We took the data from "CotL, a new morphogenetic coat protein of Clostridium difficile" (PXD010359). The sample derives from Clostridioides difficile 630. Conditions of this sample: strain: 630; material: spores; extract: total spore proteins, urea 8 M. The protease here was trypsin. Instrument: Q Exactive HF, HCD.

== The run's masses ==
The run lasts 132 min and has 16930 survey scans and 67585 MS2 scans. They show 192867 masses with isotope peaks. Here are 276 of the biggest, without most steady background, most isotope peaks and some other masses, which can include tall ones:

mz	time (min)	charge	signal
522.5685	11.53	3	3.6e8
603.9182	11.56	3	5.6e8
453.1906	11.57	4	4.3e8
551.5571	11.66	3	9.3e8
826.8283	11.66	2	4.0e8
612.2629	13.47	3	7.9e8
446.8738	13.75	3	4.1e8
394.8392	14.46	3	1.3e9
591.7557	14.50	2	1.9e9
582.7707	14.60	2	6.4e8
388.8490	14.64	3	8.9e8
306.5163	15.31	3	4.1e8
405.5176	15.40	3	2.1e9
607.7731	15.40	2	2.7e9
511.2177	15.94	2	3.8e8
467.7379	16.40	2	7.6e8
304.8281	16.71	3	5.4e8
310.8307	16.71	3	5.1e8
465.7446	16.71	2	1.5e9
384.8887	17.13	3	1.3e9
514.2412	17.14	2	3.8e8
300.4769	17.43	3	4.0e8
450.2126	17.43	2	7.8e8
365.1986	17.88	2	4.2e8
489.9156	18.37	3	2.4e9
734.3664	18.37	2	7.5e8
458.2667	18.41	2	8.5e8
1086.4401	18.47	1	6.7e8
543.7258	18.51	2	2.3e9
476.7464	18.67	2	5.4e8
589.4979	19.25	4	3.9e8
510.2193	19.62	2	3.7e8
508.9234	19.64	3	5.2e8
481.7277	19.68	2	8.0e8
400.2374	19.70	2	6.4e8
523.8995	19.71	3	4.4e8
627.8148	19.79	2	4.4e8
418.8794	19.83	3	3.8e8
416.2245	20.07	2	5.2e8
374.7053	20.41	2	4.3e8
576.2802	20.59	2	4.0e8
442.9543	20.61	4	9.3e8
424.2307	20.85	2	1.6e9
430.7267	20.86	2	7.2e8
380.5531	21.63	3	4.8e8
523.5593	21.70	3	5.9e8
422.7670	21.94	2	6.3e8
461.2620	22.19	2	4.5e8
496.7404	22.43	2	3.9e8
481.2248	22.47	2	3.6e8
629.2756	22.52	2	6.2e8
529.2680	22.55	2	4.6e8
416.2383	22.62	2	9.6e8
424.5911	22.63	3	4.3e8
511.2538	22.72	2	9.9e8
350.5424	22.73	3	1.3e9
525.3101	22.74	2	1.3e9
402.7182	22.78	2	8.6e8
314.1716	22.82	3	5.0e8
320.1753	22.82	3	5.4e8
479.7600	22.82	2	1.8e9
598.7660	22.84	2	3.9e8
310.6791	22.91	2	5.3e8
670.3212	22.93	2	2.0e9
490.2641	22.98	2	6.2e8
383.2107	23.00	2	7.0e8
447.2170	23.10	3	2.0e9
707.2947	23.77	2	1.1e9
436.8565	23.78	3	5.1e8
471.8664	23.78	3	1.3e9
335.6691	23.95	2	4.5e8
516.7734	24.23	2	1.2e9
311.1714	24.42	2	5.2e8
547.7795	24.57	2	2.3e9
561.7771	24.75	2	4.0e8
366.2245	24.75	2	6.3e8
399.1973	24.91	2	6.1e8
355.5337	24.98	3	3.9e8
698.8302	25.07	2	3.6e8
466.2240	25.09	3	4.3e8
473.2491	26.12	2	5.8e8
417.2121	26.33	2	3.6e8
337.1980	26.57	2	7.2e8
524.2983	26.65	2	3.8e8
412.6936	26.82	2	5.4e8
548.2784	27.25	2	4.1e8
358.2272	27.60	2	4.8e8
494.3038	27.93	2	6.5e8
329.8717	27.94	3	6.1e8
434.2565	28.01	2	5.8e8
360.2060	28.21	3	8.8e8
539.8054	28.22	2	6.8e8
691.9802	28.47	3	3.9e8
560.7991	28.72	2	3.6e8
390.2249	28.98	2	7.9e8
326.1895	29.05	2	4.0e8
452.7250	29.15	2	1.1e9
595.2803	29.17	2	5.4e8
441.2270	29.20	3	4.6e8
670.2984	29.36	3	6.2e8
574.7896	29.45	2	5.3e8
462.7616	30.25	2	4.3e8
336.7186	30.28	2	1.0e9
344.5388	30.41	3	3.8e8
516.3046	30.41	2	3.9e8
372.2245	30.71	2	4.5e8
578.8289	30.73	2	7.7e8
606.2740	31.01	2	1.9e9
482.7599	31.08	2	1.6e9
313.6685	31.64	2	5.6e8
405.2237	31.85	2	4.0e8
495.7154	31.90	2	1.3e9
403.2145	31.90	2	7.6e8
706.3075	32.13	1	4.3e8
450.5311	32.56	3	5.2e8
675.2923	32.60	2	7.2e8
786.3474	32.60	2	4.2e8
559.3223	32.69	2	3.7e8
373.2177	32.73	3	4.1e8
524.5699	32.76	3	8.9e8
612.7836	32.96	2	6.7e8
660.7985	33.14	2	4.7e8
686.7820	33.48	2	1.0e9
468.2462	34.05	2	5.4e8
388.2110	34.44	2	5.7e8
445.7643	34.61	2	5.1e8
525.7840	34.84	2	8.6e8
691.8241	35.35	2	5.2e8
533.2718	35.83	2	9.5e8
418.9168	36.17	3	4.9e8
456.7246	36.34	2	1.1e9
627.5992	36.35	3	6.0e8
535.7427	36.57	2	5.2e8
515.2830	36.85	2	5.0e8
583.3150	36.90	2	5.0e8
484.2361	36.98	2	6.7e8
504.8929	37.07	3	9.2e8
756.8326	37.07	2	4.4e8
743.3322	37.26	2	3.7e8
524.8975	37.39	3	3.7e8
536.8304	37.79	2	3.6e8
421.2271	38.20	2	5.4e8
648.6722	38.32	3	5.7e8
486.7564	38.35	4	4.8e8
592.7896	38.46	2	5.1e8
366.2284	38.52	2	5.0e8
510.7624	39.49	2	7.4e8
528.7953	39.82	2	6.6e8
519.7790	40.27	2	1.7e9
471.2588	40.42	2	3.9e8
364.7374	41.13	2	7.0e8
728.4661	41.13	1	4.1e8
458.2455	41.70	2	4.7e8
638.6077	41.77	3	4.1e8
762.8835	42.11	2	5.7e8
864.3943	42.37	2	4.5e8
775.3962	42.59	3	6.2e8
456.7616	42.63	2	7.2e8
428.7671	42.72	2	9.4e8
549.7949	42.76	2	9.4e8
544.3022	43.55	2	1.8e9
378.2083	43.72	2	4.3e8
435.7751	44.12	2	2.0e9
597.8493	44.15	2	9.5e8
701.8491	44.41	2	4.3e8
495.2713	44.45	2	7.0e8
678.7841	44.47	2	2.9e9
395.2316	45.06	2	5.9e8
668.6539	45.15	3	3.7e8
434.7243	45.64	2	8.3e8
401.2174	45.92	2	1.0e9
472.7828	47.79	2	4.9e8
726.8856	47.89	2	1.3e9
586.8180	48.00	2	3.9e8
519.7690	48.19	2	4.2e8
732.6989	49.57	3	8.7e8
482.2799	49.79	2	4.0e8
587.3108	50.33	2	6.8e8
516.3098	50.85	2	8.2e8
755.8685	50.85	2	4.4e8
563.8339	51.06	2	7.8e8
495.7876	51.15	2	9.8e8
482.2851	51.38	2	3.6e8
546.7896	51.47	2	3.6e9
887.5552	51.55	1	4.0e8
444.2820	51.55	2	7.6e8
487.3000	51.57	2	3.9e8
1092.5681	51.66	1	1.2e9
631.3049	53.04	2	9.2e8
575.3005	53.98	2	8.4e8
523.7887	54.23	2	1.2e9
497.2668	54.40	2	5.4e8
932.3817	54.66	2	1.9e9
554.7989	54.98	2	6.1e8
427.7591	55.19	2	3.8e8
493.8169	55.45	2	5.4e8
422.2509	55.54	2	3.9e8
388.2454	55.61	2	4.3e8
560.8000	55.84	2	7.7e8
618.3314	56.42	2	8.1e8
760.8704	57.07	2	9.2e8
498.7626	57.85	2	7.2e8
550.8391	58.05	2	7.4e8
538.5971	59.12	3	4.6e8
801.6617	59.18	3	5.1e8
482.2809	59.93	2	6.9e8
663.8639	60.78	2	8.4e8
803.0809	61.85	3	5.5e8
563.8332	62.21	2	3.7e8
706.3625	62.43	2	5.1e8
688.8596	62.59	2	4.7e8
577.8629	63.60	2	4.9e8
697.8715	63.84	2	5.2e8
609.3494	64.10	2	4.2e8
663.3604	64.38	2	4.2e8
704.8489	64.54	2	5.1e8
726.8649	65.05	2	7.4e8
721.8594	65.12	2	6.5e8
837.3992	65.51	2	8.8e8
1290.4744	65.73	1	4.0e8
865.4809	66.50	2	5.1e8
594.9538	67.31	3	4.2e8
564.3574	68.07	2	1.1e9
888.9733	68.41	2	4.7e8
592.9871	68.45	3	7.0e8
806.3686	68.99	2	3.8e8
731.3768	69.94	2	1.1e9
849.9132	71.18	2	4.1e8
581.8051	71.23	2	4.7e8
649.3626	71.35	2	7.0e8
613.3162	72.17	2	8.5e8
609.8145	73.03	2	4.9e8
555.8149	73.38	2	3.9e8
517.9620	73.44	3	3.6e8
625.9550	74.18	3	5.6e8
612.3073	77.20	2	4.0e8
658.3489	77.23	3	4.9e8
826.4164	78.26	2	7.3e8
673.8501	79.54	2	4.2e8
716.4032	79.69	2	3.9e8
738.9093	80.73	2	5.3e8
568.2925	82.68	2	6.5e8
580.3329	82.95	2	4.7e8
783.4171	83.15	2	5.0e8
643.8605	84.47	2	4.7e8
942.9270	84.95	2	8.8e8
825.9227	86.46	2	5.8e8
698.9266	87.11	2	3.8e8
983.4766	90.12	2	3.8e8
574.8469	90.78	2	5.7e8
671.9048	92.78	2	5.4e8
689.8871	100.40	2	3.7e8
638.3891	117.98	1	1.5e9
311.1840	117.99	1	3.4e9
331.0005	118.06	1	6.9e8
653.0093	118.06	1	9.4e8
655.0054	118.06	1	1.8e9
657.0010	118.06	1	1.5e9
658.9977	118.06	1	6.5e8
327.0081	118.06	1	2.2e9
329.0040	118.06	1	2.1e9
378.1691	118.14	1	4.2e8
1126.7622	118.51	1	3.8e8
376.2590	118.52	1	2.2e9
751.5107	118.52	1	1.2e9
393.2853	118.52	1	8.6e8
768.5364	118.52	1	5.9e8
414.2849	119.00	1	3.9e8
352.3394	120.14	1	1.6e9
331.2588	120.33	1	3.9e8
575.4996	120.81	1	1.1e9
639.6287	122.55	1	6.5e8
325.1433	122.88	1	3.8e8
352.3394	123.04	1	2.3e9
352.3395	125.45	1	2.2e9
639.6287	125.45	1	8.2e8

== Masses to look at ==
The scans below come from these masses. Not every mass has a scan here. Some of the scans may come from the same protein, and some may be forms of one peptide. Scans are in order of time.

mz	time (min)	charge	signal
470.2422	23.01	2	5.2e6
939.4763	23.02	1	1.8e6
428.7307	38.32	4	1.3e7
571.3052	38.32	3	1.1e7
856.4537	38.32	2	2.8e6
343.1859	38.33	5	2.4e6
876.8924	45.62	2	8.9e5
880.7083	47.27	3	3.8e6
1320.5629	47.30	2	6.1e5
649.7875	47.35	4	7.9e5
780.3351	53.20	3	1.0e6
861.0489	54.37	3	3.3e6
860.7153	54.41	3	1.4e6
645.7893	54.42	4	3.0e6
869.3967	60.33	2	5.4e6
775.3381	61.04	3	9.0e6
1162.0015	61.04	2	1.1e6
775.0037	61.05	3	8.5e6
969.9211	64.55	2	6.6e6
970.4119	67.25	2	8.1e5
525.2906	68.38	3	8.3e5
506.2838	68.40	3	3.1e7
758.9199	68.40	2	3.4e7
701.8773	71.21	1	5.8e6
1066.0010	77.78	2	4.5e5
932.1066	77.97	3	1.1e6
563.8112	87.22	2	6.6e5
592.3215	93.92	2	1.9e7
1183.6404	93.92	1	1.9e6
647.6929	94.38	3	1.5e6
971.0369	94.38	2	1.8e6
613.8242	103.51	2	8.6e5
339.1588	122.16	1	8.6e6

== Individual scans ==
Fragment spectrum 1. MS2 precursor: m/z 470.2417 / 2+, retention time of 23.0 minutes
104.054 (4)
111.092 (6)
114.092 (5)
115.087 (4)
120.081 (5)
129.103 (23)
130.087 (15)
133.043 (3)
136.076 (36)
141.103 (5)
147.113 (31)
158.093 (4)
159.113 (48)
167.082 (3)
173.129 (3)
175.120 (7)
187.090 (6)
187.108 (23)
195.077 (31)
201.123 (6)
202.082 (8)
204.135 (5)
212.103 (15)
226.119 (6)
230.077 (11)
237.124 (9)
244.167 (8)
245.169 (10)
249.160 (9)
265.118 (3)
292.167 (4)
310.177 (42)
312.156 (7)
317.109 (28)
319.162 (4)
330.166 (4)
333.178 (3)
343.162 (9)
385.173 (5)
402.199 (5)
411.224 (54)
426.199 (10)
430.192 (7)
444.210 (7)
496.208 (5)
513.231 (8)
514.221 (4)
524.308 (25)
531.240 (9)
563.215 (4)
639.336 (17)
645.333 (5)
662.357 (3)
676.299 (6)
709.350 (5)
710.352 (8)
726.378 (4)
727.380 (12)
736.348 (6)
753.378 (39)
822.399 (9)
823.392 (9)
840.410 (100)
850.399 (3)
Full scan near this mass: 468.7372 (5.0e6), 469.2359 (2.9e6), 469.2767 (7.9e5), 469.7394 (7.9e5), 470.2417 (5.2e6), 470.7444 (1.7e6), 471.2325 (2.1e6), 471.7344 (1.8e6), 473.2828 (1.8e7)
Annotated peaks: 129.103: y1-H2O, 130.087: y1-NH3, 136.076: immonium Y, 147.113: y1, 159.113: a2, 187.108: b2, 202.082: internal SN, 230.077: internal ND, 237.124: internal TY-CO, 265.118: internal TY, 292.167: y2-H2O, 310.177: y2, 312.156: internal DIT-H2O, 317.109: internal SND, 330.166: internal DIT, 343.162: internal NDI, 411.224: y3, 430.192: internal SNDI, 444.210: internal NDIT, 524.308: y4, 639.336: y5, 736.348: y6-NH3, 753.378: y6, 822.399: y7-H2O, 823.392: y7-NH3, 840.410: y7
Leading candidate: VSNDITYK (prob. 0.99)

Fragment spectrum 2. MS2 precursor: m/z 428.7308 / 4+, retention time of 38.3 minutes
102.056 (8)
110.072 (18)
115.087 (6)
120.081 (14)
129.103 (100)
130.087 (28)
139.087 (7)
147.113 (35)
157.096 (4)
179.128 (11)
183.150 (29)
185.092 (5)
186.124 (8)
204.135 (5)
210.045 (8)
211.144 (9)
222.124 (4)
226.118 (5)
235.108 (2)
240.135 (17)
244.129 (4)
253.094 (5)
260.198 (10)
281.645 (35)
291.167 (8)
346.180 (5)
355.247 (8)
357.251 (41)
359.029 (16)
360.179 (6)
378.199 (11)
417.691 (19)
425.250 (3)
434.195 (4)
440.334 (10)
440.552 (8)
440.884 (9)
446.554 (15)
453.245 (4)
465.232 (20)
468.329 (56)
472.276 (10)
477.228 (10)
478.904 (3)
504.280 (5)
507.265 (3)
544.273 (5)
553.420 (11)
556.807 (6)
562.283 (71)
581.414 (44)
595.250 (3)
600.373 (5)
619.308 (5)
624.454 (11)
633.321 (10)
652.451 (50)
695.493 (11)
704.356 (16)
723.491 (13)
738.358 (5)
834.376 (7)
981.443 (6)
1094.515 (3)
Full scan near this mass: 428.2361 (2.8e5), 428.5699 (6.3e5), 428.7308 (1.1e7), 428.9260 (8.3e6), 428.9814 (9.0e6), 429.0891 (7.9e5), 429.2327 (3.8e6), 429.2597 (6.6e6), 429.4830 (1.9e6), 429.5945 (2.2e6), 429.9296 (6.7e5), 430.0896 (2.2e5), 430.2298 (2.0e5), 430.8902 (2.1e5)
Annotated peaks: 102.056: a1, 110.072: immonium H, 120.081: immonium F, 129.103: y1-H2O, 130.087: y1-NH3, 147.113: y1, 179.128: y3^2, 240.135: b2-H2O, 260.198: y2, 357.251: y3, 360.179: b6-H2O^2, 417.691: b7-H2O^2, 453.245: b4-H2O, 472.276: y4, 504.280: internal DFLK, 556.807: y9^2, 600.373: y5, 834.376: b7-H2O, 981.443: b8-H2O
Leading candidate: EKNVEHDFLKDPIK (prob. 0.90)
Probably co-isolated: RVVLIAAPSSSGK/3 at m/z 428.93, with 204.135: y2, 291.167: y3, 355.247: b3, 378.199: y4, 465.232: y5, 468.329: b4, 562.283: y6, 581.414: b5, 633.321: y7, 652.451: b6, 704.356: y8, 723.491: b7

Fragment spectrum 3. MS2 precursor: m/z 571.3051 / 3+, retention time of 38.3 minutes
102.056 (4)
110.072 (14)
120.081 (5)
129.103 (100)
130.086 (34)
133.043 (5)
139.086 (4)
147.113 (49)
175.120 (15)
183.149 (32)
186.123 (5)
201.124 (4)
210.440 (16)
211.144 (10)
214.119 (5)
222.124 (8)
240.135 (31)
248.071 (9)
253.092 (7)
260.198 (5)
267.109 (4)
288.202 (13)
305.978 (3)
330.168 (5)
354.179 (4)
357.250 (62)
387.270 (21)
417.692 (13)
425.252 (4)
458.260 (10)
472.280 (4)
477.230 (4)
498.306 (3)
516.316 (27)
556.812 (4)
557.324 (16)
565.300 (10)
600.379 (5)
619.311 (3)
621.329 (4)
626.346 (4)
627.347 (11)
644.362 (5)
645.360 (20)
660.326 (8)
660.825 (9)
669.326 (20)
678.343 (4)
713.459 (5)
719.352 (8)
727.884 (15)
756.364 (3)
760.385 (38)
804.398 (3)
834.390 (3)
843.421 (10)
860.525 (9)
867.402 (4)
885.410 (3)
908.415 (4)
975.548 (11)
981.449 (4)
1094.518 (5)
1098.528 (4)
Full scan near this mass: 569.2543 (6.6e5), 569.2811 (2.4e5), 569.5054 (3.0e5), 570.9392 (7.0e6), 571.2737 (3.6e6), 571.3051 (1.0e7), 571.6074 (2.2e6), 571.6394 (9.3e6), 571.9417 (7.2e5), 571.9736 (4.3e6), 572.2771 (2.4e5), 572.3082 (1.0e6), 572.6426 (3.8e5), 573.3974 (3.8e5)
Same neutral mass as scan 2, in a different charge state and at about the same time. Recurring here: scan 2's y1, y2, y3, y4, y5 and y9^2.
Annotated peaks: 102.056: a1, 110.072: immonium H, 120.081: immonium F, 129.103: y1-H2O, 130.086: y1-NH3, 147.113: y1, 183.149: internal PI-CO, 186.123: internal NV-CO, 211.144: internal PI, 214.119: internal NV, 240.135: b2-H2O, 253.092: internal HD, 260.198: y2, 267.109: internal EH, 354.179: b3-H2O, 357.250: y3, 417.692: b7-H2O^2, 472.280: y4, 556.812: y9^2, 565.300: parent-H2O^3, 600.379: y5, 621.329: y10^2, 669.326: b11-H2O^2, 678.343: b11^2, 713.459: y6, 719.352: b6-H2O, 727.884: y12^2, 834.390: b7-H2O, 860.525: y7, 975.548: y8, 981.449: b8-H2O, 1094.518: b9-H2O
Leading candidate: EKNVEHDFLKDPIK (prob. 0.99)

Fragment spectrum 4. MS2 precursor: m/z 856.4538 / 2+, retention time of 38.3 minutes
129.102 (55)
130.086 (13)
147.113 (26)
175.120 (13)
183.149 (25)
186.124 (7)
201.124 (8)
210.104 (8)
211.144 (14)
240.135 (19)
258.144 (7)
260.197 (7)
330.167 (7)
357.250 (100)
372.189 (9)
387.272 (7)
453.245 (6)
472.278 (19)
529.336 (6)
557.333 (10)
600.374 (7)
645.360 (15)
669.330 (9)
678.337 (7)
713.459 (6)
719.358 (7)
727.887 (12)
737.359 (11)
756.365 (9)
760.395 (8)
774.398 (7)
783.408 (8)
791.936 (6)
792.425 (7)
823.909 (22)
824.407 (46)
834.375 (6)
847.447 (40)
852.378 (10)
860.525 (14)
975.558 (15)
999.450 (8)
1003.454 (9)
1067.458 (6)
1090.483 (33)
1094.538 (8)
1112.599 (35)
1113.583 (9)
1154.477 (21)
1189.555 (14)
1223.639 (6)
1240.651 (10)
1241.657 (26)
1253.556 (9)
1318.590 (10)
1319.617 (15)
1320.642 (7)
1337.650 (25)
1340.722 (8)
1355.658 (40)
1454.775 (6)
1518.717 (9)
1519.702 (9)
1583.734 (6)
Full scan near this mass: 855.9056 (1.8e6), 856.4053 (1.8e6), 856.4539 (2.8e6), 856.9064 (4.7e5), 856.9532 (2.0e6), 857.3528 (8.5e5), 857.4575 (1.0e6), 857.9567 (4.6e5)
The same neutral mass as scan 3, in a different charge state and at about the same time. The peaks in common include scan 3's y2, y3, y4, y5, y6, y7, y8 and y12^2.
Annotated peaks: 129.102: y1-H2O, 130.086: y1-NH3, 147.113: y1, 183.149: internal PI-CO, 211.144: internal PI, 240.135: b2-H2O, 258.144: b2, 260.197: y2, 357.250: y3, 372.189: b3, 453.245: b4-H2O, 472.278: y4, 600.374: y5, 669.330: b11-H2O^2, 678.337: b11^2, 713.459: y6, 719.358: b6-H2O, 727.887: y12^2, 737.359: b6, 774.398: b13-H2O^2, 783.408: b13^2, 791.936: y13^2, 834.375: b7-H2O, 847.447: parent-H2O^2, 852.378: b7, 860.525: y7, 975.558: y8, 999.450: b8, 1094.538: b9-H2O, 1112.599: y9, 1223.639: y10-H2O, 1240.651: b10, 1241.657: y10, 1337.650: b11-H2O, 1340.722: y11, 1355.658: b11, 1454.775: y12
Leading candidate: EKNVEHDFLKDPIK (prob. 0.99)
Probably co-isolated: KSLEVSC(cam)M(ox)DEEVIR/2 at m/z 855.90, with 175.120: y1, 387.272: y3, 557.333: b5, 645.360: y5, 1067.458: y8, 1154.477: y9, 1253.556: y10

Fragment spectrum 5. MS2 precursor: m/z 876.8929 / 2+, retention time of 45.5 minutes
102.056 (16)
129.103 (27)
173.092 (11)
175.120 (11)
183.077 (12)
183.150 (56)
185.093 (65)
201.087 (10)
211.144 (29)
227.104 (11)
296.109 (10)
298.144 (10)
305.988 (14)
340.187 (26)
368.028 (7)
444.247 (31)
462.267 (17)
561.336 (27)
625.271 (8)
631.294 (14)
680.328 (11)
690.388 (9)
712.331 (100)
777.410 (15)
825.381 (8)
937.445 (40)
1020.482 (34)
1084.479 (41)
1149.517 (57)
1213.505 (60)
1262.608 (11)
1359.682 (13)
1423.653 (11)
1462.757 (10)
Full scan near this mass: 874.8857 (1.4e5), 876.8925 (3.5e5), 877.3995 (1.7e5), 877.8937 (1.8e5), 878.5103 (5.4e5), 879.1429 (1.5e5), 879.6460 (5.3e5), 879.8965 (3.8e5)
Annotated peaks: 102.056: a1, 173.092: a2, 175.120: y1, 183.077: b2-H2O, 183.150: internal PI-CO, 201.087: b2, 211.144: internal PI, 227.104: internal EP, 340.187: internal EPI, 462.267: y4, 561.336: y5, 690.388: y6, 712.331: y12^2, 777.410: y7, 937.445: y8, 1020.482: y9-CH4SO, 1084.479: y9, 1149.517: y10-CH4SO, 1213.505: y10, 1262.608: y11-CH4SO, 1423.653: y12
Leading candidate: EAEPIEM(ox)C(cam)SEVSSIR (prob. 0.99)

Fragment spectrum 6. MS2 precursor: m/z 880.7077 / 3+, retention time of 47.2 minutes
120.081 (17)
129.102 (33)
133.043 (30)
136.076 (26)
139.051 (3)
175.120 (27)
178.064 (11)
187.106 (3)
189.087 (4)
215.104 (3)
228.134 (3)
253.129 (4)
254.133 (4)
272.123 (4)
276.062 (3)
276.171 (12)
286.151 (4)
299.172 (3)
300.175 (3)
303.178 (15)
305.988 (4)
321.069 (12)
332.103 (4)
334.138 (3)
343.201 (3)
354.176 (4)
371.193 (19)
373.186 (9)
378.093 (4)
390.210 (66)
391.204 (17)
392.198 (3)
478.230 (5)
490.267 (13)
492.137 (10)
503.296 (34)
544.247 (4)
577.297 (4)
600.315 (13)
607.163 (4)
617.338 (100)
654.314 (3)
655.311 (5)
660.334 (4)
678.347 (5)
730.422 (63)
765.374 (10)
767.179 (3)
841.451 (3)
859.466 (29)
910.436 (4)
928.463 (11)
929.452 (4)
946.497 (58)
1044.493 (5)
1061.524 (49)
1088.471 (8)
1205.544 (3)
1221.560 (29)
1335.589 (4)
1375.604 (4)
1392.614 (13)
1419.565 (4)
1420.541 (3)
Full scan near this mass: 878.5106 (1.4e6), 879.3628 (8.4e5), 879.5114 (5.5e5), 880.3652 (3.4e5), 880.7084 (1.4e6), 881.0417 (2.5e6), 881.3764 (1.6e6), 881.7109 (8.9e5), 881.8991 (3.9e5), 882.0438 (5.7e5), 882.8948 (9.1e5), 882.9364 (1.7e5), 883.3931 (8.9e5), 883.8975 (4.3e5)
Annotated peaks: 120.081: immonium F, 133.043: immonium C(cam), 136.076: immonium Y, 175.120: y1, 187.106: internal VS, 189.087: internal ST, 215.104: internal DV, 228.134: internal IN, 276.171: b2, 286.151: y2-NH3, 303.178: y2, 321.069: internal C(cam)C(cam), 332.103: internal C(cam)GN, 343.201: internal KDV, 373.186: b3-H2O, 378.093: internal C(cam)C(cam)G, 390.210: y3, 391.204: b3, 490.267: b4, 492.137: internal C(cam)C(cam)GN, 503.296: y4, 577.297: b5, 600.315: y5-NH3, 617.338: y5, 660.334: b6-H2O, 678.347: b6, 730.422: y6, 765.374: b7, 841.451: y7-H2O, 859.466: y7, 910.436: b8-H2O, 946.497: y8, 1044.493: y9-NH3, 1061.524: y9, 1088.471: b9, 1221.560: y10, 1335.589: y11, 1375.604: y12-NH3, 1392.614: y12, 1419.565: b12
Leading candidate: FKDVSTSYC(cam)C(cam)GNC(cam)DSEINLSQR (prob. 0.99)

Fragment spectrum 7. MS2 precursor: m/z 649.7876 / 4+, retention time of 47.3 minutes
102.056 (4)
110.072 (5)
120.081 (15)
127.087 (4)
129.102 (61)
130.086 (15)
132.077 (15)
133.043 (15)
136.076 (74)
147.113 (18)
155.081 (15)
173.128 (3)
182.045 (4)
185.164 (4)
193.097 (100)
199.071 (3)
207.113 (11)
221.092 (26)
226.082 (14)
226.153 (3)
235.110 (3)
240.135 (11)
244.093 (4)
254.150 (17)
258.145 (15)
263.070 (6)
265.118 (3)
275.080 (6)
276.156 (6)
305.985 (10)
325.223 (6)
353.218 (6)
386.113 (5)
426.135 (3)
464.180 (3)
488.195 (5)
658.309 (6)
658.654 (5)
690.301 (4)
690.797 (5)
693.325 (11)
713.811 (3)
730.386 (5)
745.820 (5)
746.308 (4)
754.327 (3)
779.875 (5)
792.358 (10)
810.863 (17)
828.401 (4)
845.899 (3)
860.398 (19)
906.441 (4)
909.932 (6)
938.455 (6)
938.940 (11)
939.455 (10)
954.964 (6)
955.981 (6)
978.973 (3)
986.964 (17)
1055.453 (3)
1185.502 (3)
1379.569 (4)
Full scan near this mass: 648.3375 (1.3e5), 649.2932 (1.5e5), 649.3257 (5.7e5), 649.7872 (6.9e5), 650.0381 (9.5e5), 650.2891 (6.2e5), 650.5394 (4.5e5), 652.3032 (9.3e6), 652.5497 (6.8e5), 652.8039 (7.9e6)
Annotated peaks: 102.056: immonium E, 110.072: immonium H, 127.087: internal PG-CO, 129.102: y1-H2O, 130.086: y1-NH3, 133.043: immonium C(cam), 136.076: immonium Y, 147.113: y1, 155.081: internal PG, 193.097: a2, 221.092: b2, 226.082: internal EN-H2O, 244.093: internal EN, 254.150: internal PGV, 258.145: y2-H2O, 263.070: internal DM(ox), 275.080: internal NC(cam), 276.156: y2, 353.218: internal PGVV, 464.180: b4, 658.309: y17^3, 690.301: y11^2, 690.797: y11^2 M+1, 693.325: y5, 745.820: y12-NH3^2, 754.327: y12^2, 810.863: y13^2, 828.401: y14-CH4SO^2, 860.398: y14^2, 906.441: y16-CH4SO^2, 909.932: y15^2, 938.455: y16^2, 954.964: y17-CH4SO^2, 986.964: y17^2, 1185.502: y9, 1379.569: y11
Leading candidate: GYENC(cam)PGVVLQGHMDM(ox)VC(cam)EKEK (prob. 0.65); alternatively GYENC(cam)PGVVLQGHM(ox)DMVC(cam)EKEK (prob. 0.35)
Positional isomers that this scan does not fully resolve.

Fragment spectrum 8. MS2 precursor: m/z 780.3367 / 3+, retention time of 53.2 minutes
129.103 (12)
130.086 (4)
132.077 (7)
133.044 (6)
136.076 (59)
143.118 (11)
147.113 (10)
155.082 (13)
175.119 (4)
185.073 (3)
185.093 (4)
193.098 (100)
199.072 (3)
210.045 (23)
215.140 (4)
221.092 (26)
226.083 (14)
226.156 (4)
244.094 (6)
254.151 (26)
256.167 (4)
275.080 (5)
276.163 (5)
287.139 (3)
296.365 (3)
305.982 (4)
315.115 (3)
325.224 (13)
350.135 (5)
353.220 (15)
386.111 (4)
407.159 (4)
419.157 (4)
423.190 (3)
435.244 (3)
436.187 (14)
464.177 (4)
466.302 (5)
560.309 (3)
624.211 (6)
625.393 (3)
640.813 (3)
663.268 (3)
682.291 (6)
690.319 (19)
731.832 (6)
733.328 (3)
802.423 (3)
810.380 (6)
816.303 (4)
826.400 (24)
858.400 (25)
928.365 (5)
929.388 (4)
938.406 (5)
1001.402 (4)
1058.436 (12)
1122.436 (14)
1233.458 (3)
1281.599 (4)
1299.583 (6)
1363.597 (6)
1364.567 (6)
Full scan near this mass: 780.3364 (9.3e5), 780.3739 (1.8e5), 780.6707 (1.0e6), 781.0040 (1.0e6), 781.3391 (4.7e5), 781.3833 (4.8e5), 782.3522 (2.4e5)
Annotated peaks: 129.103: y1-H2O, 130.086: y1-NH3, 133.044: immonium C(cam), 136.076: immonium Y, 147.113: y1, 155.082: internal PG, 193.098: a2, 221.092: b2, 226.083: internal EN-H2O, 244.094: internal EN, 254.151: internal PGV, 256.167: internal GVV, 275.080: internal NC(cam), 315.115: internal C(cam)PG, 350.135: b3, 353.220: internal PGVV, 407.159: internal YEN, 419.157: y3-NH3, 436.187: y3, 464.177: b4, 466.302: internal PGVVL, 624.211: b5, 682.291: y5, 731.832: y12^2, 826.400: y15-CH4SO^2, 858.400: y15^2, 928.365: y7, 938.406: y16^2, 1058.436: y9-CH4SO, 1122.436: y9, 1233.458: y10-NH3, 1299.583: y11-CH4SO, 1363.597: y11
Leading candidate: GYENC(cam)PGVVLQGHMDM(ox)VC(cam)EK (prob. 0.65); alternatively GYENC(cam)PGVVLQGHM(ox)DMVC(cam)EK (prob. 0.35)
Positional isomers that this scan does not fully resolve.

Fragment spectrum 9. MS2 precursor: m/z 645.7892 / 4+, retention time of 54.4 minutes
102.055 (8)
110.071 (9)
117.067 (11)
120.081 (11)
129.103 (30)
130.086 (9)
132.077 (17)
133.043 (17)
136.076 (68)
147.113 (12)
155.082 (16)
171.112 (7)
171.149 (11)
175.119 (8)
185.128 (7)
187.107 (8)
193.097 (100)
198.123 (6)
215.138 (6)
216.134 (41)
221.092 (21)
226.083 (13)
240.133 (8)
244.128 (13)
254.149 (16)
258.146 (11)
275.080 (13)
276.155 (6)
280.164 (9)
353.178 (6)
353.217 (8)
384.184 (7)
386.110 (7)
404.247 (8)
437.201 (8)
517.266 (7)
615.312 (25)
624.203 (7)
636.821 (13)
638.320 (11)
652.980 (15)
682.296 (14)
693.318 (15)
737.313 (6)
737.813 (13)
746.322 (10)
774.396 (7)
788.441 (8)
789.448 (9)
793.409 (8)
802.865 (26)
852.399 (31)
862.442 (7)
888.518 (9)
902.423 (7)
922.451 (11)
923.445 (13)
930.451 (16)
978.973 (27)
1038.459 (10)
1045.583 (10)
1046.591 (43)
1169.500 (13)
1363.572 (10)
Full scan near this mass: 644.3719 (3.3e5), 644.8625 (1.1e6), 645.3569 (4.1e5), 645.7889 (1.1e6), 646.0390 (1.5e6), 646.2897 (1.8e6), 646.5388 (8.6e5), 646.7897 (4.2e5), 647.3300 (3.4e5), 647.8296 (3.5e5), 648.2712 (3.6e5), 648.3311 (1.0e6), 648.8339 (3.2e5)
Annotated peaks: 102.055: immonium E, 110.071: immonium H, 129.103: y1-H2O, 130.086: y1-NH3, 133.043: immonium C(cam), 136.076: immonium Y, 147.113: y1, 155.082: internal PG, 193.097: a2, 221.092: b2, 254.149: internal PGV, 258.146: y2-H2O, 275.080: internal NC(cam), 276.155: y2, 353.217: internal PGVV, 404.247: y3, 624.203: b5, 652.980: y17^3, 682.296: y11^2, 693.318: y5, 737.313: y12-H2O^2, 737.813: y12-NH3^2, 746.322: y12^2, 802.865: y13^2, 852.399: y14^2, 923.445: y7, 930.451: y16^2, 978.973: y17^2, 1038.459: y8, 1169.500: y9, 1363.572: y11
Leading candidate: GYENC(cam)PGVVLQGHMDMVC(cam)EKEK (prob. 0.99)

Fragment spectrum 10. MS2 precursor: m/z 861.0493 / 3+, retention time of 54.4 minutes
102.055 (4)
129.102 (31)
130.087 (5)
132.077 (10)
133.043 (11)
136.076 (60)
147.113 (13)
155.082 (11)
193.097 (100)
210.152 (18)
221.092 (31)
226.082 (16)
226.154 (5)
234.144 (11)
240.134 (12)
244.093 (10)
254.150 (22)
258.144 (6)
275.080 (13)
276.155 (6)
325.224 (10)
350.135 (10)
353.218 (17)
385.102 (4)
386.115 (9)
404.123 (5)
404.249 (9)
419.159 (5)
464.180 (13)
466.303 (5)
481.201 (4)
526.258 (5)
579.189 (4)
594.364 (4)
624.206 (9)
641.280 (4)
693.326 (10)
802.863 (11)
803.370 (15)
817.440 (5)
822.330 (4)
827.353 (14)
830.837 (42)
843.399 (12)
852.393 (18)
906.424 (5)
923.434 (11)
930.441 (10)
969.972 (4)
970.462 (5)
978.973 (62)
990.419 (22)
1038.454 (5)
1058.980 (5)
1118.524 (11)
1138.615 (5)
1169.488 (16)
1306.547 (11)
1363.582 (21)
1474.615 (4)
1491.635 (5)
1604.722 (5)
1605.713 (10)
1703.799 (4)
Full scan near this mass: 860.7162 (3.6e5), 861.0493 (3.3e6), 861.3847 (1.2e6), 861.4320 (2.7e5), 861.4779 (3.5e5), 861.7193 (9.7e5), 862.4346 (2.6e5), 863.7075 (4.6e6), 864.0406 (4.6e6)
Annotated peaks: 102.055: immonium E, 129.102: y1-H2O, 130.087: y1-NH3, 133.043: immonium C(cam), 136.076: immonium Y, 147.113: y1, 155.082: internal PG, 193.097: a2, 221.092: b2, 226.082: internal EN-H2O, 244.093: internal EN, 254.150: internal PGV, 258.144: y2-H2O, 275.080: internal NC(cam), 276.155: y2, 350.135: b3, 353.218: internal PGVV, 386.115: internal ENC(cam)-H2O, 404.123: internal ENC(cam), 404.249: y3, 464.180: b4, 466.303: internal PGVVL, 594.364: internal PGVVLQ, 624.206: b5, 693.326: y5, 802.863: y13^2, 803.370: y13^2 M+1, 843.399: y14-H2O^2, 852.393: y14^2, 923.434: y7, 930.441: y16^2, 969.972: y17-H2O^2, 970.462: y17-NH3^2, 978.973: y17^2, 1038.454: y8, 1058.980: y18^2, 1169.488: y9, 1306.547: y10, 1363.582: y11, 1474.615: y12-NH3, 1491.635: y12, 1604.722: y13, 1605.713: y13 M+1, 1703.799: y14
Leading candidate: GYENC(cam)PGVVLQGHMDMVC(cam)EKEK at M+1 (prob. 0.99)

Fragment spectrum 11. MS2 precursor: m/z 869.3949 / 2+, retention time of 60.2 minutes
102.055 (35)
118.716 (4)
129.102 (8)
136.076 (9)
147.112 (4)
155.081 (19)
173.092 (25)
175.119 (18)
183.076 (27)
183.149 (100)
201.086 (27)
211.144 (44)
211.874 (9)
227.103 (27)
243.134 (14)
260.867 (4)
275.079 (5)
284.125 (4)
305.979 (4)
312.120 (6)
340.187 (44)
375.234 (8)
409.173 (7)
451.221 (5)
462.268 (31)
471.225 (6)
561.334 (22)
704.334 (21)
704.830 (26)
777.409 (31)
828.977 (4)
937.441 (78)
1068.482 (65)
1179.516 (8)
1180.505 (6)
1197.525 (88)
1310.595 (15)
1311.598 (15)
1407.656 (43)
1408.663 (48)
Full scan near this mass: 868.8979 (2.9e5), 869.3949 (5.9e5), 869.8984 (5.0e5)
Annotated peaks: 102.055: a1, 173.092: a2, 175.119: y1, 183.076: b2-H2O, 183.149: internal PI-CO, 201.086: b2, 211.144: internal PI, 227.103: internal EP, 243.134: internal IE, 312.120: b3-H2O, 340.187: internal EPI, 375.234: y3, 409.173: b4-H2O, 462.268: y4, 471.225: internal PIEM, 561.334: y5, 704.334: y12^2, 704.830: y12^2 M+1, 777.409: y7, 937.441: y8, 1068.482: y9, 1179.516: y10-H2O, 1180.505: y10-NH3, 1197.525: y10, 1310.595: y11, 1311.598: y11 M+1, 1407.656: y12, 1408.663: y12 M+1
Leading candidate: EAEPIEMC(cam)SEVSSIR at M+1 (prob. 0.99)

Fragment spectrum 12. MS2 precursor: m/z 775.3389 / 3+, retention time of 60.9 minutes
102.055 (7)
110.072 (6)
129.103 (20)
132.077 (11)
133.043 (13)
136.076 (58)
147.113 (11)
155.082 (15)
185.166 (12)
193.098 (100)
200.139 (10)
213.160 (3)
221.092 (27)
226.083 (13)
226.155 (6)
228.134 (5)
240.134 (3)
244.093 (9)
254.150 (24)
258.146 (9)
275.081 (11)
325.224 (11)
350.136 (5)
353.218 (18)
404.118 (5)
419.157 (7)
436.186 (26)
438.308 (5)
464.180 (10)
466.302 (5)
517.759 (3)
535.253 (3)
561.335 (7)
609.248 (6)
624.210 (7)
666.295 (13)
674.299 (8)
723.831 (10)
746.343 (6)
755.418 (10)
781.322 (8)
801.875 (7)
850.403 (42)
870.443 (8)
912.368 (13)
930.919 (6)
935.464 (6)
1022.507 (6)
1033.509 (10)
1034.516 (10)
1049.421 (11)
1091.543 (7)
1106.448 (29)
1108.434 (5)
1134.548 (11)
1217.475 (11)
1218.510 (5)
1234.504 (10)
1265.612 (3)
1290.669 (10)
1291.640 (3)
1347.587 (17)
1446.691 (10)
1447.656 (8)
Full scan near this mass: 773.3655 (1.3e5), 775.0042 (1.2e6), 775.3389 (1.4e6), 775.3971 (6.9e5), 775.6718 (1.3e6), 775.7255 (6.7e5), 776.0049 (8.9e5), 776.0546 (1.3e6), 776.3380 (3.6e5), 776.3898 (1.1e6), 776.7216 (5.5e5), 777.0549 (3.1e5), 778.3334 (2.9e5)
Annotated peaks: 102.055: immonium E, 110.072: immonium H, 129.103: y1-H2O, 133.043: immonium C(cam), 136.076: immonium Y, 147.113: y1, 155.082: internal PG, 185.166: internal VL-CO, 193.098: a2, 213.160: internal VL, 221.092: b2, 226.083: internal EN-H2O, 244.093: internal EN, 254.150: internal PGV, 258.146: y2-H2O, 275.081: internal NC(cam), 350.136: b3, 353.218: internal PGVV, 419.157: y3-NH3, 436.186: y3, 464.180: b4, 466.302: internal PGVVL, 535.253: y4, 609.248: y10-NH3^2, 624.210: b5, 666.295: y5, 674.299: y11^2, 723.831: y12^2, 781.322: y6, 801.875: y14^2, 850.403: y15^2, 912.368: y7, 1049.421: y8, 1106.448: y9, 1217.475: y10-NH3, 1234.504: y10, 1347.587: y11
Leading candidate: GYENC(cam)PGVVLQGHMDMVC(cam)EK at M+1 (prob. 0.99)

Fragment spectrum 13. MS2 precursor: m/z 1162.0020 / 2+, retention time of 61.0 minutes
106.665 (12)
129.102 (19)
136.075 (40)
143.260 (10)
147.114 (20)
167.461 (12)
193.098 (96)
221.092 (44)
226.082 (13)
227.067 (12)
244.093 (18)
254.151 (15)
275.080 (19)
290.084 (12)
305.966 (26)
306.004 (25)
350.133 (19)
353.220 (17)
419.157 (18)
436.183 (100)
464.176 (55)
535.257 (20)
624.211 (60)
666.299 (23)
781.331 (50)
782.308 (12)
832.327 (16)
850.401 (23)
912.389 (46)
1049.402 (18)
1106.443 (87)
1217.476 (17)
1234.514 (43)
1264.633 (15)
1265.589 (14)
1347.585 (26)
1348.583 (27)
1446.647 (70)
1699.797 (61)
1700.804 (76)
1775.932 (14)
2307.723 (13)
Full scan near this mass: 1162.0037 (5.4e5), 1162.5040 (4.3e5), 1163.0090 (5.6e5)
Against scan 9, this peptide measures about 257.14 Da lighter. Recurring here: scan 9's b2, b5 and y1. Moved by the same mass, divided by the ion's charge: scan 9's y5 to 436.183 (y3 here), y7 to 666.299 (y5 here), y8 to 781.331 (y6 here), y11 to 1106.443 (y9 here), y17^2 to 850.401 (y15^2 here).
Annotated peaks: 129.102: y1-H2O, 136.075: immonium Y, 147.114: y1, 193.098: a2, 221.092: b2, 226.082: internal EN-H2O, 244.093: internal EN, 254.151: internal PGV, 275.080: internal NC(cam), 350.133: b3, 353.220: internal PGVV, 419.157: y3-NH3, 436.183: y3, 464.176: b4, 535.257: y4, 624.211: b5, 666.299: y5, 781.331: y6, 850.401: y15^2, 1049.402: y8, 1106.443: y9, 1217.476: y10-NH3, 1234.514: y10, 1347.585: y11, 1348.583: y11 M+1, 1446.647: y12, 1699.797: y15, 1700.804: y15 M+1
Leading candidate: GYENC(cam)PGVVLQGHMDMVC(cam)EK (prob. 0.99)

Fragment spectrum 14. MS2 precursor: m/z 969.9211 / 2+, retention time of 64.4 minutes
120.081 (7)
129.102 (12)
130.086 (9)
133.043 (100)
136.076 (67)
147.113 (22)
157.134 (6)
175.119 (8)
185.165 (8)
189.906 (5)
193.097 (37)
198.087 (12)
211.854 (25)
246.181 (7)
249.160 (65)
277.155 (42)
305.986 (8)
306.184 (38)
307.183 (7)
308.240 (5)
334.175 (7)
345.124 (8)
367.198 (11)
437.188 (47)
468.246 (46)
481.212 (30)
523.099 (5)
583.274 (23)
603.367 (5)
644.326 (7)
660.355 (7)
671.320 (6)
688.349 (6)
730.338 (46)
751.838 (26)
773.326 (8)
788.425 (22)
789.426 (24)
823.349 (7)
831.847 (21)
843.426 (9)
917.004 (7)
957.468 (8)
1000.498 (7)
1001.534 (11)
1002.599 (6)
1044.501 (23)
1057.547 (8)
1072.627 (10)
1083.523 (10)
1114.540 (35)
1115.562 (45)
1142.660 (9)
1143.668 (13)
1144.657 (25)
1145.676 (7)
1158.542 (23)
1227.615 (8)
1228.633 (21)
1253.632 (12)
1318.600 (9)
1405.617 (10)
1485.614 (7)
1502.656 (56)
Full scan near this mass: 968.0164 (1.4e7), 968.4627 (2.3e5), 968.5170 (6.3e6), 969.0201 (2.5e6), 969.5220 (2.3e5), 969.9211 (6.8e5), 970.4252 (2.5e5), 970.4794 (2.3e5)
Annotated peaks: 120.081: immonium F, 129.102: y1-H2O, 130.086: y1-NH3, 133.043: immonium C(cam), 136.076: immonium Y, 147.113: y1, 249.160: a2, 277.155: b2, 345.124: internal C(cam)PS, 367.198: y3, 437.188: b3, 468.246: y4, 583.274: y5, 730.338: y6, 751.838: y13^2, 831.847: y14^2, 843.426: y7, 957.468: y8, 1044.501: y9, 1158.542: y10, 1405.617: y12, 1502.656: y13
Leading candidate: YLC(cam)PSC(cam)NSNIFDTGYK (prob. 0.99)

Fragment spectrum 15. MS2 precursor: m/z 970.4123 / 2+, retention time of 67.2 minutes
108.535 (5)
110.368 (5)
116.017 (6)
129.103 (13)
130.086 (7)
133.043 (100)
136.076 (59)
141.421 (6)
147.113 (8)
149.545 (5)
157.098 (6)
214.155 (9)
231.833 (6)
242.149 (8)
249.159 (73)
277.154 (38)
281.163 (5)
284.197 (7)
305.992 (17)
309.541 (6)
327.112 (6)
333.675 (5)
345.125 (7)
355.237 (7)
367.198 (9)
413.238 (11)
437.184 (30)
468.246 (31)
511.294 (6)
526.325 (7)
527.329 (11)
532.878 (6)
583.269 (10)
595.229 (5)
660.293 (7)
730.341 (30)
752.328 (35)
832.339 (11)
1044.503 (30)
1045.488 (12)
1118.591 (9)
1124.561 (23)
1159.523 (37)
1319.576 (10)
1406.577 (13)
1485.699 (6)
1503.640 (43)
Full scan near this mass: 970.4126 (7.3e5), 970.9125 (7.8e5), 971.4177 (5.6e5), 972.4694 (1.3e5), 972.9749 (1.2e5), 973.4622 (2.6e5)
Against scan 14, the neutral mass is about 0.98 Da heavier. Recurring here: scan 14's b2, b3, y1, y3, y4, y5, y6 and y9. Moved by the same mass, divided by the ion's charge: scan 14's y10 to 1159.523, y12 to 1406.577, y13 to 1503.640, y13^2 to 752.328, y14^2 to 832.339.
Annotated peaks: 129.103: y1-H2O, 130.086: y1-NH3, 133.043: immonium C(cam), 136.076: immonium Y, 147.113: y1, 249.159: a2, 277.154: b2, 327.112: internal C(cam)PS-H2O, 345.125: internal C(cam)PS, 367.198: y3, 437.184: b3, 468.246: y4, 583.269: y5, 660.293: y11^2, 730.341: y6, 752.328: y13^2, 832.339: y14^2, 1044.503: y9, 1159.523: y10, 1319.576: y11, 1406.577: y12, 1503.640: y13
Leading candidate: YLC(cam)PSC(cam)N(deam)SNIFDTGYK (prob. 0.85); alternatively YLC(cam)PSC(cam)NSN(deam)IFDTGYK (prob. 0.15)
Positional isomers that this scan does not fully resolve.

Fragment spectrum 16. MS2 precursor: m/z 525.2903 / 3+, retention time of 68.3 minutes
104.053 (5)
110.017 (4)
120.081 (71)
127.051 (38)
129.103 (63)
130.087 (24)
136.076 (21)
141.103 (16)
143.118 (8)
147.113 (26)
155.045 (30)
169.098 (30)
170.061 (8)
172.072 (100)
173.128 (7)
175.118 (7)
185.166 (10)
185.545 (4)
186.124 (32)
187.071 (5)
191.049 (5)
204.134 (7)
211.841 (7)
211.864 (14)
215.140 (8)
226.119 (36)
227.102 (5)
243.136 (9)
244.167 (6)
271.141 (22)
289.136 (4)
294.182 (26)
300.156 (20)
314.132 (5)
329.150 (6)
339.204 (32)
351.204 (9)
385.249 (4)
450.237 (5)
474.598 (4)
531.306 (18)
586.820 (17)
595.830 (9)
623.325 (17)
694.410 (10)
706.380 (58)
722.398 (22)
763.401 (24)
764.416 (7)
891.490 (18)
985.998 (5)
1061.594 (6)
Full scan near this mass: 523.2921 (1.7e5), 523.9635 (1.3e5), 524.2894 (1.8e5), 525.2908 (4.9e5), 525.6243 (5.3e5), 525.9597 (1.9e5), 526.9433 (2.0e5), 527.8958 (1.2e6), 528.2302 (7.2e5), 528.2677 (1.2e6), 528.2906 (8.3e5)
Annotated peaks: 120.081: immonium F, 129.103: y1-H2O, 130.087: y1-NH3, 147.113: y1, 155.045: b2-NH3, 172.072: b2, 187.071: internal EG, 215.140: internal LE-CO, 227.102: internal PE, 243.136: internal LE, 271.141: b3, 294.182: y2, 300.156: internal LEG, 531.306: y9^2, 586.820: y10-H2O^2, 595.830: y10^2, 706.380: y6, 891.490: y7, 1061.594: y9
Leading candidate: GNVLEGLK(cam)PESVFK (prob. 0.65); alternatively GNVLEGLKPE(cam)SVFK (prob. 0.05)
Positional isomers that this scan does not fully resolve.

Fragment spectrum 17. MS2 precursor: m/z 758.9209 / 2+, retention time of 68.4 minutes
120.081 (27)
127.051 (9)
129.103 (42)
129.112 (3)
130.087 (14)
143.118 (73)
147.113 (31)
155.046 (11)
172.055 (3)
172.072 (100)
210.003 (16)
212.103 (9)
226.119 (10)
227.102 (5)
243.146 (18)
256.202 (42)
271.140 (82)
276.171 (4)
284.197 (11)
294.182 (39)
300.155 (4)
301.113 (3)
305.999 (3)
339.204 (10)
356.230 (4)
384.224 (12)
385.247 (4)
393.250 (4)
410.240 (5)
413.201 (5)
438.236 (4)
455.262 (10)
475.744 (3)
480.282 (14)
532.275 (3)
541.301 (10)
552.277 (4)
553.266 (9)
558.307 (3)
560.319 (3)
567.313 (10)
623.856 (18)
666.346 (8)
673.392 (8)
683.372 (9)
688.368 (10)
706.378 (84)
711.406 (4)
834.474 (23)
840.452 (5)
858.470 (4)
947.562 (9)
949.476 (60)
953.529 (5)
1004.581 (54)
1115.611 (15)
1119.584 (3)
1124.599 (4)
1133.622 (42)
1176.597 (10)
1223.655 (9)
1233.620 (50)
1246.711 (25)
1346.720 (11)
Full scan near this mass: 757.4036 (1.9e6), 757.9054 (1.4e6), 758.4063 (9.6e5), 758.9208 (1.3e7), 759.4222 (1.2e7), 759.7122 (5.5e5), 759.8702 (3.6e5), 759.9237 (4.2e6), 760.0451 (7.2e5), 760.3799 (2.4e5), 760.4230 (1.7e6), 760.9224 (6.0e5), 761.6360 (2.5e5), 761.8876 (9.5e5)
Annotated peaks: 120.081: immonium F, 129.103: y1-H2O, 130.087: y1-NH3, 147.113: y1, 155.046: b2-NH3, 172.072: b2, 227.102: internal PE, 243.146: a3, 271.140: b3, 276.171: y2-H2O, 294.182: y2, 300.155: internal LEG, 356.230: a4, 384.224: b4, 393.250: y3, 413.201: internal PESV, 480.282: y4, 552.277: b6-H2O, 553.266: b6-NH3, 558.307: y10-H2O^2, 567.313: y10^2, 623.856: y11^2, 666.346: b7-NH3, 673.392: y12^2, 683.372: b7, 688.368: y6-H2O, 706.378: y6, 834.474: y7, 947.562: y8, 1004.581: y9, 1115.611: y10-H2O, 1124.599: b11, 1133.622: y10, 1223.655: b12, 1246.711: y11
Leading candidate: GNVLEGLKPESVFK (prob. 0.99)

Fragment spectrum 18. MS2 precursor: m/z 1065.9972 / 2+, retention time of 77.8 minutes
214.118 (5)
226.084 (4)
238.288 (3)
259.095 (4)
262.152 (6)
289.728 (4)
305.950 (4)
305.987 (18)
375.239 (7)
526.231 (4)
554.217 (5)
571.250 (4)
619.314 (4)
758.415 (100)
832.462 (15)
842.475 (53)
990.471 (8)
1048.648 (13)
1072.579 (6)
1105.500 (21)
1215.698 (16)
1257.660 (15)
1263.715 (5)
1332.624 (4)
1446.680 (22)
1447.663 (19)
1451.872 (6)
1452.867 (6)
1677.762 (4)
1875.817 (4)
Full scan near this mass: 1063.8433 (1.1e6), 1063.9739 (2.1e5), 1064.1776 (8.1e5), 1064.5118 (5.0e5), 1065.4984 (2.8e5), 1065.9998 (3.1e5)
Annotated peaks: 214.118: b2, 262.152: y2, 375.239: y3, 554.217: b5-NH3, 571.250: b5, 619.314: y5, 990.471: y8, 1105.500: y9, 1332.624: y11, 1446.680: y12
Leading candidate: VNENNINNIDEELDELSR at M+1 (prob. 0.65); alternatively VNENNIN(deam)NIDEELDELSR (prob. 0.30)
The extra dalton could be deamidation or an isotope peak.

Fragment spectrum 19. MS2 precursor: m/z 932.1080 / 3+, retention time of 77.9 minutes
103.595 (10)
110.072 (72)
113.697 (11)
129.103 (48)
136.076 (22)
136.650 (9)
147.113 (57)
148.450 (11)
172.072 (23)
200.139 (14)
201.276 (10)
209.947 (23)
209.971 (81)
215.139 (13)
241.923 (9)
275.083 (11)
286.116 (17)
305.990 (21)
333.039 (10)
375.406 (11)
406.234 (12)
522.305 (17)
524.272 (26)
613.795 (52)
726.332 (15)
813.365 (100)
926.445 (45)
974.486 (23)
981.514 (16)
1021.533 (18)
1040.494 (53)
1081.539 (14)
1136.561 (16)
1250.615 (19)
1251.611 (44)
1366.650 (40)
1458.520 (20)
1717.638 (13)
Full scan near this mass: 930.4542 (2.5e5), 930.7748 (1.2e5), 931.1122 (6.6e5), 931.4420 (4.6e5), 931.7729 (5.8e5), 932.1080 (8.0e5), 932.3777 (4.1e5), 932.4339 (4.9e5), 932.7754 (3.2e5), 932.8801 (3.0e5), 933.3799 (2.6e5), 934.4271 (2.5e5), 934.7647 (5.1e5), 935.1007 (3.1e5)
Annotated peaks: 129.103: y1-H2O, 147.113: y1, 172.072: b2, 286.116: b3, 524.272: y4, 726.332: y6, 813.365: y7, 926.445: y8, 1040.494: y9, 1366.650: b12
Leading candidate: GNNLDERPILDELNC(cam)NISSDTFEK at M+1 (prob. 0.90)

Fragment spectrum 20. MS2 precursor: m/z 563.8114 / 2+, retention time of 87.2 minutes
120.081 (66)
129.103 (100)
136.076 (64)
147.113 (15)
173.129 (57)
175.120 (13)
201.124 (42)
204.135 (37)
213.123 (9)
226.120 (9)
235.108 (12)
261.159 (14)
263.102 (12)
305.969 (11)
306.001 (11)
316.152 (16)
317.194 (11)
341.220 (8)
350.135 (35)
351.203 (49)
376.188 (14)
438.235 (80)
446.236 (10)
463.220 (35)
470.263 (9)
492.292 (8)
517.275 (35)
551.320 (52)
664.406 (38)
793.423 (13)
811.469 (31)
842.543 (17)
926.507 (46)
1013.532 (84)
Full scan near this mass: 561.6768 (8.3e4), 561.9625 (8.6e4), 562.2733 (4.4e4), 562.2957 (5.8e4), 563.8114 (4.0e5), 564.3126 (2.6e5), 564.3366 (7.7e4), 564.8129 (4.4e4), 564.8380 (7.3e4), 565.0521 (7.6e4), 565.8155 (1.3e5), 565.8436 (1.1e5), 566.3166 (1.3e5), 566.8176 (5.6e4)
Annotated peaks: 120.081: immonium F, 129.103: y1-H2O, 147.113: y1, 173.129: a2, 201.124: b2, 204.135: y2, 235.108: internal SF, 261.159: internal FL, 263.102: internal DF, 316.152: b3, 350.135: internal SDF, 351.203: y3, 376.188: internal DFL, 438.235: y4, 463.220: b4, 551.320: y5, 664.406: y6, 811.469: y7, 926.507: y8, 1013.532: y9
Leading candidate: ISDFLLSFGK (prob. 0.99)

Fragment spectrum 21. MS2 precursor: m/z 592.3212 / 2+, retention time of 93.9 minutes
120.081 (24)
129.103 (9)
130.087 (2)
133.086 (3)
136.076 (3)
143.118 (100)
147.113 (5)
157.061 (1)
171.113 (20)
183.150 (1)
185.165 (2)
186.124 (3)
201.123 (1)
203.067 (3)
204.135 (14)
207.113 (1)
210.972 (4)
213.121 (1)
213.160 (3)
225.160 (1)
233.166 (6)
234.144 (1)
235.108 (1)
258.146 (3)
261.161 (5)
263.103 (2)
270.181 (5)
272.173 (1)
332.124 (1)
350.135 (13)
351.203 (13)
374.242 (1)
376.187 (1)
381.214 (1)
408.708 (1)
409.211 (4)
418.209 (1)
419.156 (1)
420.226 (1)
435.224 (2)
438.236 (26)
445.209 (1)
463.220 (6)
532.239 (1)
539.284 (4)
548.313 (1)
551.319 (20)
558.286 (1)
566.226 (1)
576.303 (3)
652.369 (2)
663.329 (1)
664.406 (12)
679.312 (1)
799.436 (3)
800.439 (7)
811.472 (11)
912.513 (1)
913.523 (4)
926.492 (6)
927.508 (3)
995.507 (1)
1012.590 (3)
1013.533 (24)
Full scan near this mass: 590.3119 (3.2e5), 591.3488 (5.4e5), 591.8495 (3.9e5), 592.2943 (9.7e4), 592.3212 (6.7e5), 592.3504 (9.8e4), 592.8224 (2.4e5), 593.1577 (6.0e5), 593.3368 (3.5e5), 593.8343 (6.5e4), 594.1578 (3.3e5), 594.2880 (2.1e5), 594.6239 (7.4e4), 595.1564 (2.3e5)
Relative to scan 20, this peptide measures about 57.02 Da heavier. The peaks in common include that scan's y2, y3, y4, y5, y6, y7, y8 and y9. Moved by the same mass: that scan's b2 to 258.146 (b3 here).
Annotated peaks: 120.081: immonium F, 129.103: y1-H2O, 130.087: y1-NH3, 143.118: a2, 147.113: y1, 171.113: b2, 186.124: y2-H2O, 201.123: internal IS, 203.067: internal SD, 204.135: y2, 207.113: internal SF-CO, 233.166: internal FL-CO, 235.108: internal SF, 258.146: b3, 261.161: internal FL, 263.103: internal DF, 332.124: internal SDF-H2O, 350.135: internal SDF, 351.203: y3, 374.242: internal FLL, 376.187: internal DFL, 420.226: y4-H2O, 438.236: y4, 463.220: internal ISDF, 551.319: y5, 664.406: y6, 811.472: y7, 926.492: y8, 1013.533: y9
Leading candidate: GISDFLLSFGK (prob. 0.99)
Probably co-isolated: GLVIFLGTFSK/2 at m/z 591.35, with 234.144: y2, 270.181: b3, 381.214: y3, 539.284: y5, 652.369: y6, 799.436: y7

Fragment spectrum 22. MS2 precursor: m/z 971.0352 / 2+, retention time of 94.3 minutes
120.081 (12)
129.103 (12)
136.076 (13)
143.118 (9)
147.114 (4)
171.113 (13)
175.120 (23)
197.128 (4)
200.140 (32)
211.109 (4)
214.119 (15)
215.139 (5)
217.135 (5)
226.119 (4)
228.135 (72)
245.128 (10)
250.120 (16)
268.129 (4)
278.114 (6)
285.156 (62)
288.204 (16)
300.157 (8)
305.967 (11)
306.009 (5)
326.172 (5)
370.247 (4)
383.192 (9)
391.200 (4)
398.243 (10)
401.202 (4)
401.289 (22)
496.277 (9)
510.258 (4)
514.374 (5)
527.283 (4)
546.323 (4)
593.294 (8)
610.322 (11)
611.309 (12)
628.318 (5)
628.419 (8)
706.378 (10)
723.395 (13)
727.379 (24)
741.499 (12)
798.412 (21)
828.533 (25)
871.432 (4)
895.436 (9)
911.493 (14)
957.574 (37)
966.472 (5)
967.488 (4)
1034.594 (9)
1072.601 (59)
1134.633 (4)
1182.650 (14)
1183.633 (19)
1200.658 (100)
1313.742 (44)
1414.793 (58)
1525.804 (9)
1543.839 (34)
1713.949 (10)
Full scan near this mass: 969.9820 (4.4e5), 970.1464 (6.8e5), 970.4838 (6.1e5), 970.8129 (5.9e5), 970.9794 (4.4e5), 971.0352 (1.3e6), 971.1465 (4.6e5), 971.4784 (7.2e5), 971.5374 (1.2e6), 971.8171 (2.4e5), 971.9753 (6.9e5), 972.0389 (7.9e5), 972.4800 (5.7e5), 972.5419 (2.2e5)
Annotated peaks: 143.118: internal LG-CO, 171.113: internal LG, 175.120: y1, 197.128: internal TI-H2O, 200.140: a2, 211.109: b2-NH3, 215.139: internal TI, 228.135: b2, 268.129: b3-NH3, 285.156: b3, 288.204: y2, 300.157: internal GLE, 370.247: a4, 398.243: b4, 401.202: internal GLET, 401.289: y3, 510.258: b5-NH3, 514.374: y4, 527.283: b5, 610.322: b6-H2O, 611.309: b6-NH3, 628.419: y5, 723.395: b7-H2O, 741.499: y6, 828.533: y7, 957.574: y8, 967.488: b9-NH3, 1072.601: y9, 1182.650: y10-H2O, 1183.633: y10-NH3, 1200.658: y10, 1313.742: y11, 1414.793: y12, 1543.839: y13, 1713.949: y15
Leading candidate: NLGLETIQDESLNIIIR (prob. 0.99)

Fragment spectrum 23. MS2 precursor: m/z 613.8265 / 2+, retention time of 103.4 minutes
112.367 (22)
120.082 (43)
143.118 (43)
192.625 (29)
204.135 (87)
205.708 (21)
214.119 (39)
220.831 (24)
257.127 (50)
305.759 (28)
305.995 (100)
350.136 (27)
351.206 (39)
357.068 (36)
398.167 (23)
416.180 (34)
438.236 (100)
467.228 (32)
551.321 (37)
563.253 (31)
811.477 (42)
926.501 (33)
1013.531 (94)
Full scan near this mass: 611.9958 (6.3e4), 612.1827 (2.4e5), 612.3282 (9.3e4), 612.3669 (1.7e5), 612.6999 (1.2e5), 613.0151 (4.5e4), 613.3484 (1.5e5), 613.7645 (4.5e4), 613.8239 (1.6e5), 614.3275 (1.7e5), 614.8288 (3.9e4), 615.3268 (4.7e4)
Relative to scan 21, this peptide measures about 43.01 Da heavier. Shared peaks include that scan's y2, y3, y4, y5, y7, y8 and y9. Moved by the same mass: that scan's b2 to 214.119.
Annotated peaks: 120.082: immonium F, 204.135: y2, 214.119: b2, 350.136: internal SDF, 351.206: y3, 398.167: b4-H2O, 416.180: b4, 438.236: y4, 551.321: y5, 563.253: b5, 811.477: y7, 926.501: y8, 1013.531: y9
Leading candidate: (carb)-GISDFLLSFGK (prob. 0.85)

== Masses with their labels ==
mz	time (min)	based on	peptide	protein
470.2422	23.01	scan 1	VSNDITYK	Uncharacterized protein (Q184G4)
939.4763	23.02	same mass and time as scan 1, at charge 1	VSNDITYK	Uncharacterized protein (Q184G4)
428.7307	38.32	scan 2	EKNVEHDFLKDPIK	pepD
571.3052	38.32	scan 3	EKNVEHDFLKDPIK	pepD
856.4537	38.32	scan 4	EKNVEHDFLKDPIK	pepD
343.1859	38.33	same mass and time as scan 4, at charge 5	EKNVEHDFLKDPIK	pepD
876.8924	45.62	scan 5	EAEPIEM(ox)C(cam)SEVSSIR	Uncharacterized protein (Q184G4)
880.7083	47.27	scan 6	FKDVSTSYC(cam)C(cam)GNC(cam)DSEINLSQR	Uncharacterized protein (Q184G4)
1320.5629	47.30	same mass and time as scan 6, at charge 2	FKDVSTSYC(cam)C(cam)GNC(cam)DSEINLSQR	Uncharacterized protein (Q184G4)
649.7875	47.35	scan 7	GYENC(cam)PGVVLQGHMDM(ox)VC(cam)EKEK (site uncertain)	pepD
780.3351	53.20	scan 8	GYENC(cam)PGVVLQGHMDM(ox)VC(cam)EK (site uncertain)	pepD
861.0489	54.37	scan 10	GYENC(cam)PGVVLQGHMDMVC(cam)EKEK at M+1	pepD
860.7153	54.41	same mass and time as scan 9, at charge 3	GYENC(cam)PGVVLQGHMDMVC(cam)EKEK	pepD
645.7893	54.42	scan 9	GYENC(cam)PGVVLQGHMDMVC(cam)EKEK	pepD
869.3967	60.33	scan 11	EAEPIEMC(cam)SEVSSIR at M+1	Uncharacterized protein (Q184G4)
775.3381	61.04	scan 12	GYENC(cam)PGVVLQGHMDMVC(cam)EK at M+1	pepD
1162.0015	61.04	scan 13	GYENC(cam)PGVVLQGHMDMVC(cam)EK	pepD
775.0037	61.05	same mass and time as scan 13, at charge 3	GYENC(cam)PGVVLQGHMDMVC(cam)EK	pepD
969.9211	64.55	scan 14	YLC(cam)PSC(cam)NSNIFDTGYK	Uncharacterized protein (Q184G4)
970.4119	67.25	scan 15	YLC(cam)PSC(cam)N(deam)SNIFDTGYK (site uncertain)	Uncharacterized protein (Q184G4)
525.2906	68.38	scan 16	GNVLEGLK(cam)PESVFK (uncertain)	pepD, if the peptide is right
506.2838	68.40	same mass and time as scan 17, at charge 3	GNVLEGLKPESVFK	pepD
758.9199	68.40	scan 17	GNVLEGLKPESVFK	pepD
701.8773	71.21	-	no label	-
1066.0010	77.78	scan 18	VNENNINNIDEELDELSR at M+1 (uncertain)	Uncharacterized protein (Q184G4)
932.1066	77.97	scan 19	GNNLDERPILDELNC(cam)NISSDTFEK at M+1	Uncharacterized protein (Q184G4)
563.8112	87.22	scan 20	ISDFLLSFGK	pepD
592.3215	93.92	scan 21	GISDFLLSFGK	pepD
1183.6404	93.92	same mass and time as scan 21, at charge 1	GISDFLLSFGK	pepD
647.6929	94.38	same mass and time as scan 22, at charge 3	NLGLETIQDESLNIIIR	pepD
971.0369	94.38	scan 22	NLGLETIQDESLNIIIR	pepD
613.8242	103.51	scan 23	(carb)-GISDFLLSFGK	pepD
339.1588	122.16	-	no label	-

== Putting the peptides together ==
- Scans 1, 5, 6, 11, 14, 15, 18 and 19: 6 peptides of Uncharacterized protein (CD630_29720, Q184G4). These scans cover residues 3-20, 108-131, 139-162, 167-181 and 233-254 of its 259 residues.
- Scans 2, 3, 4, 7, 8, 9, 10, 12, 13, 17, 20, 21, 22 and 23: 7 peptides of Cytosol non-specific dipeptidase (pepD, Q189Q4). These scans cover residues 2-15, 32-59 and 65-98 of its 483 residues. Scan 16 may belong here too.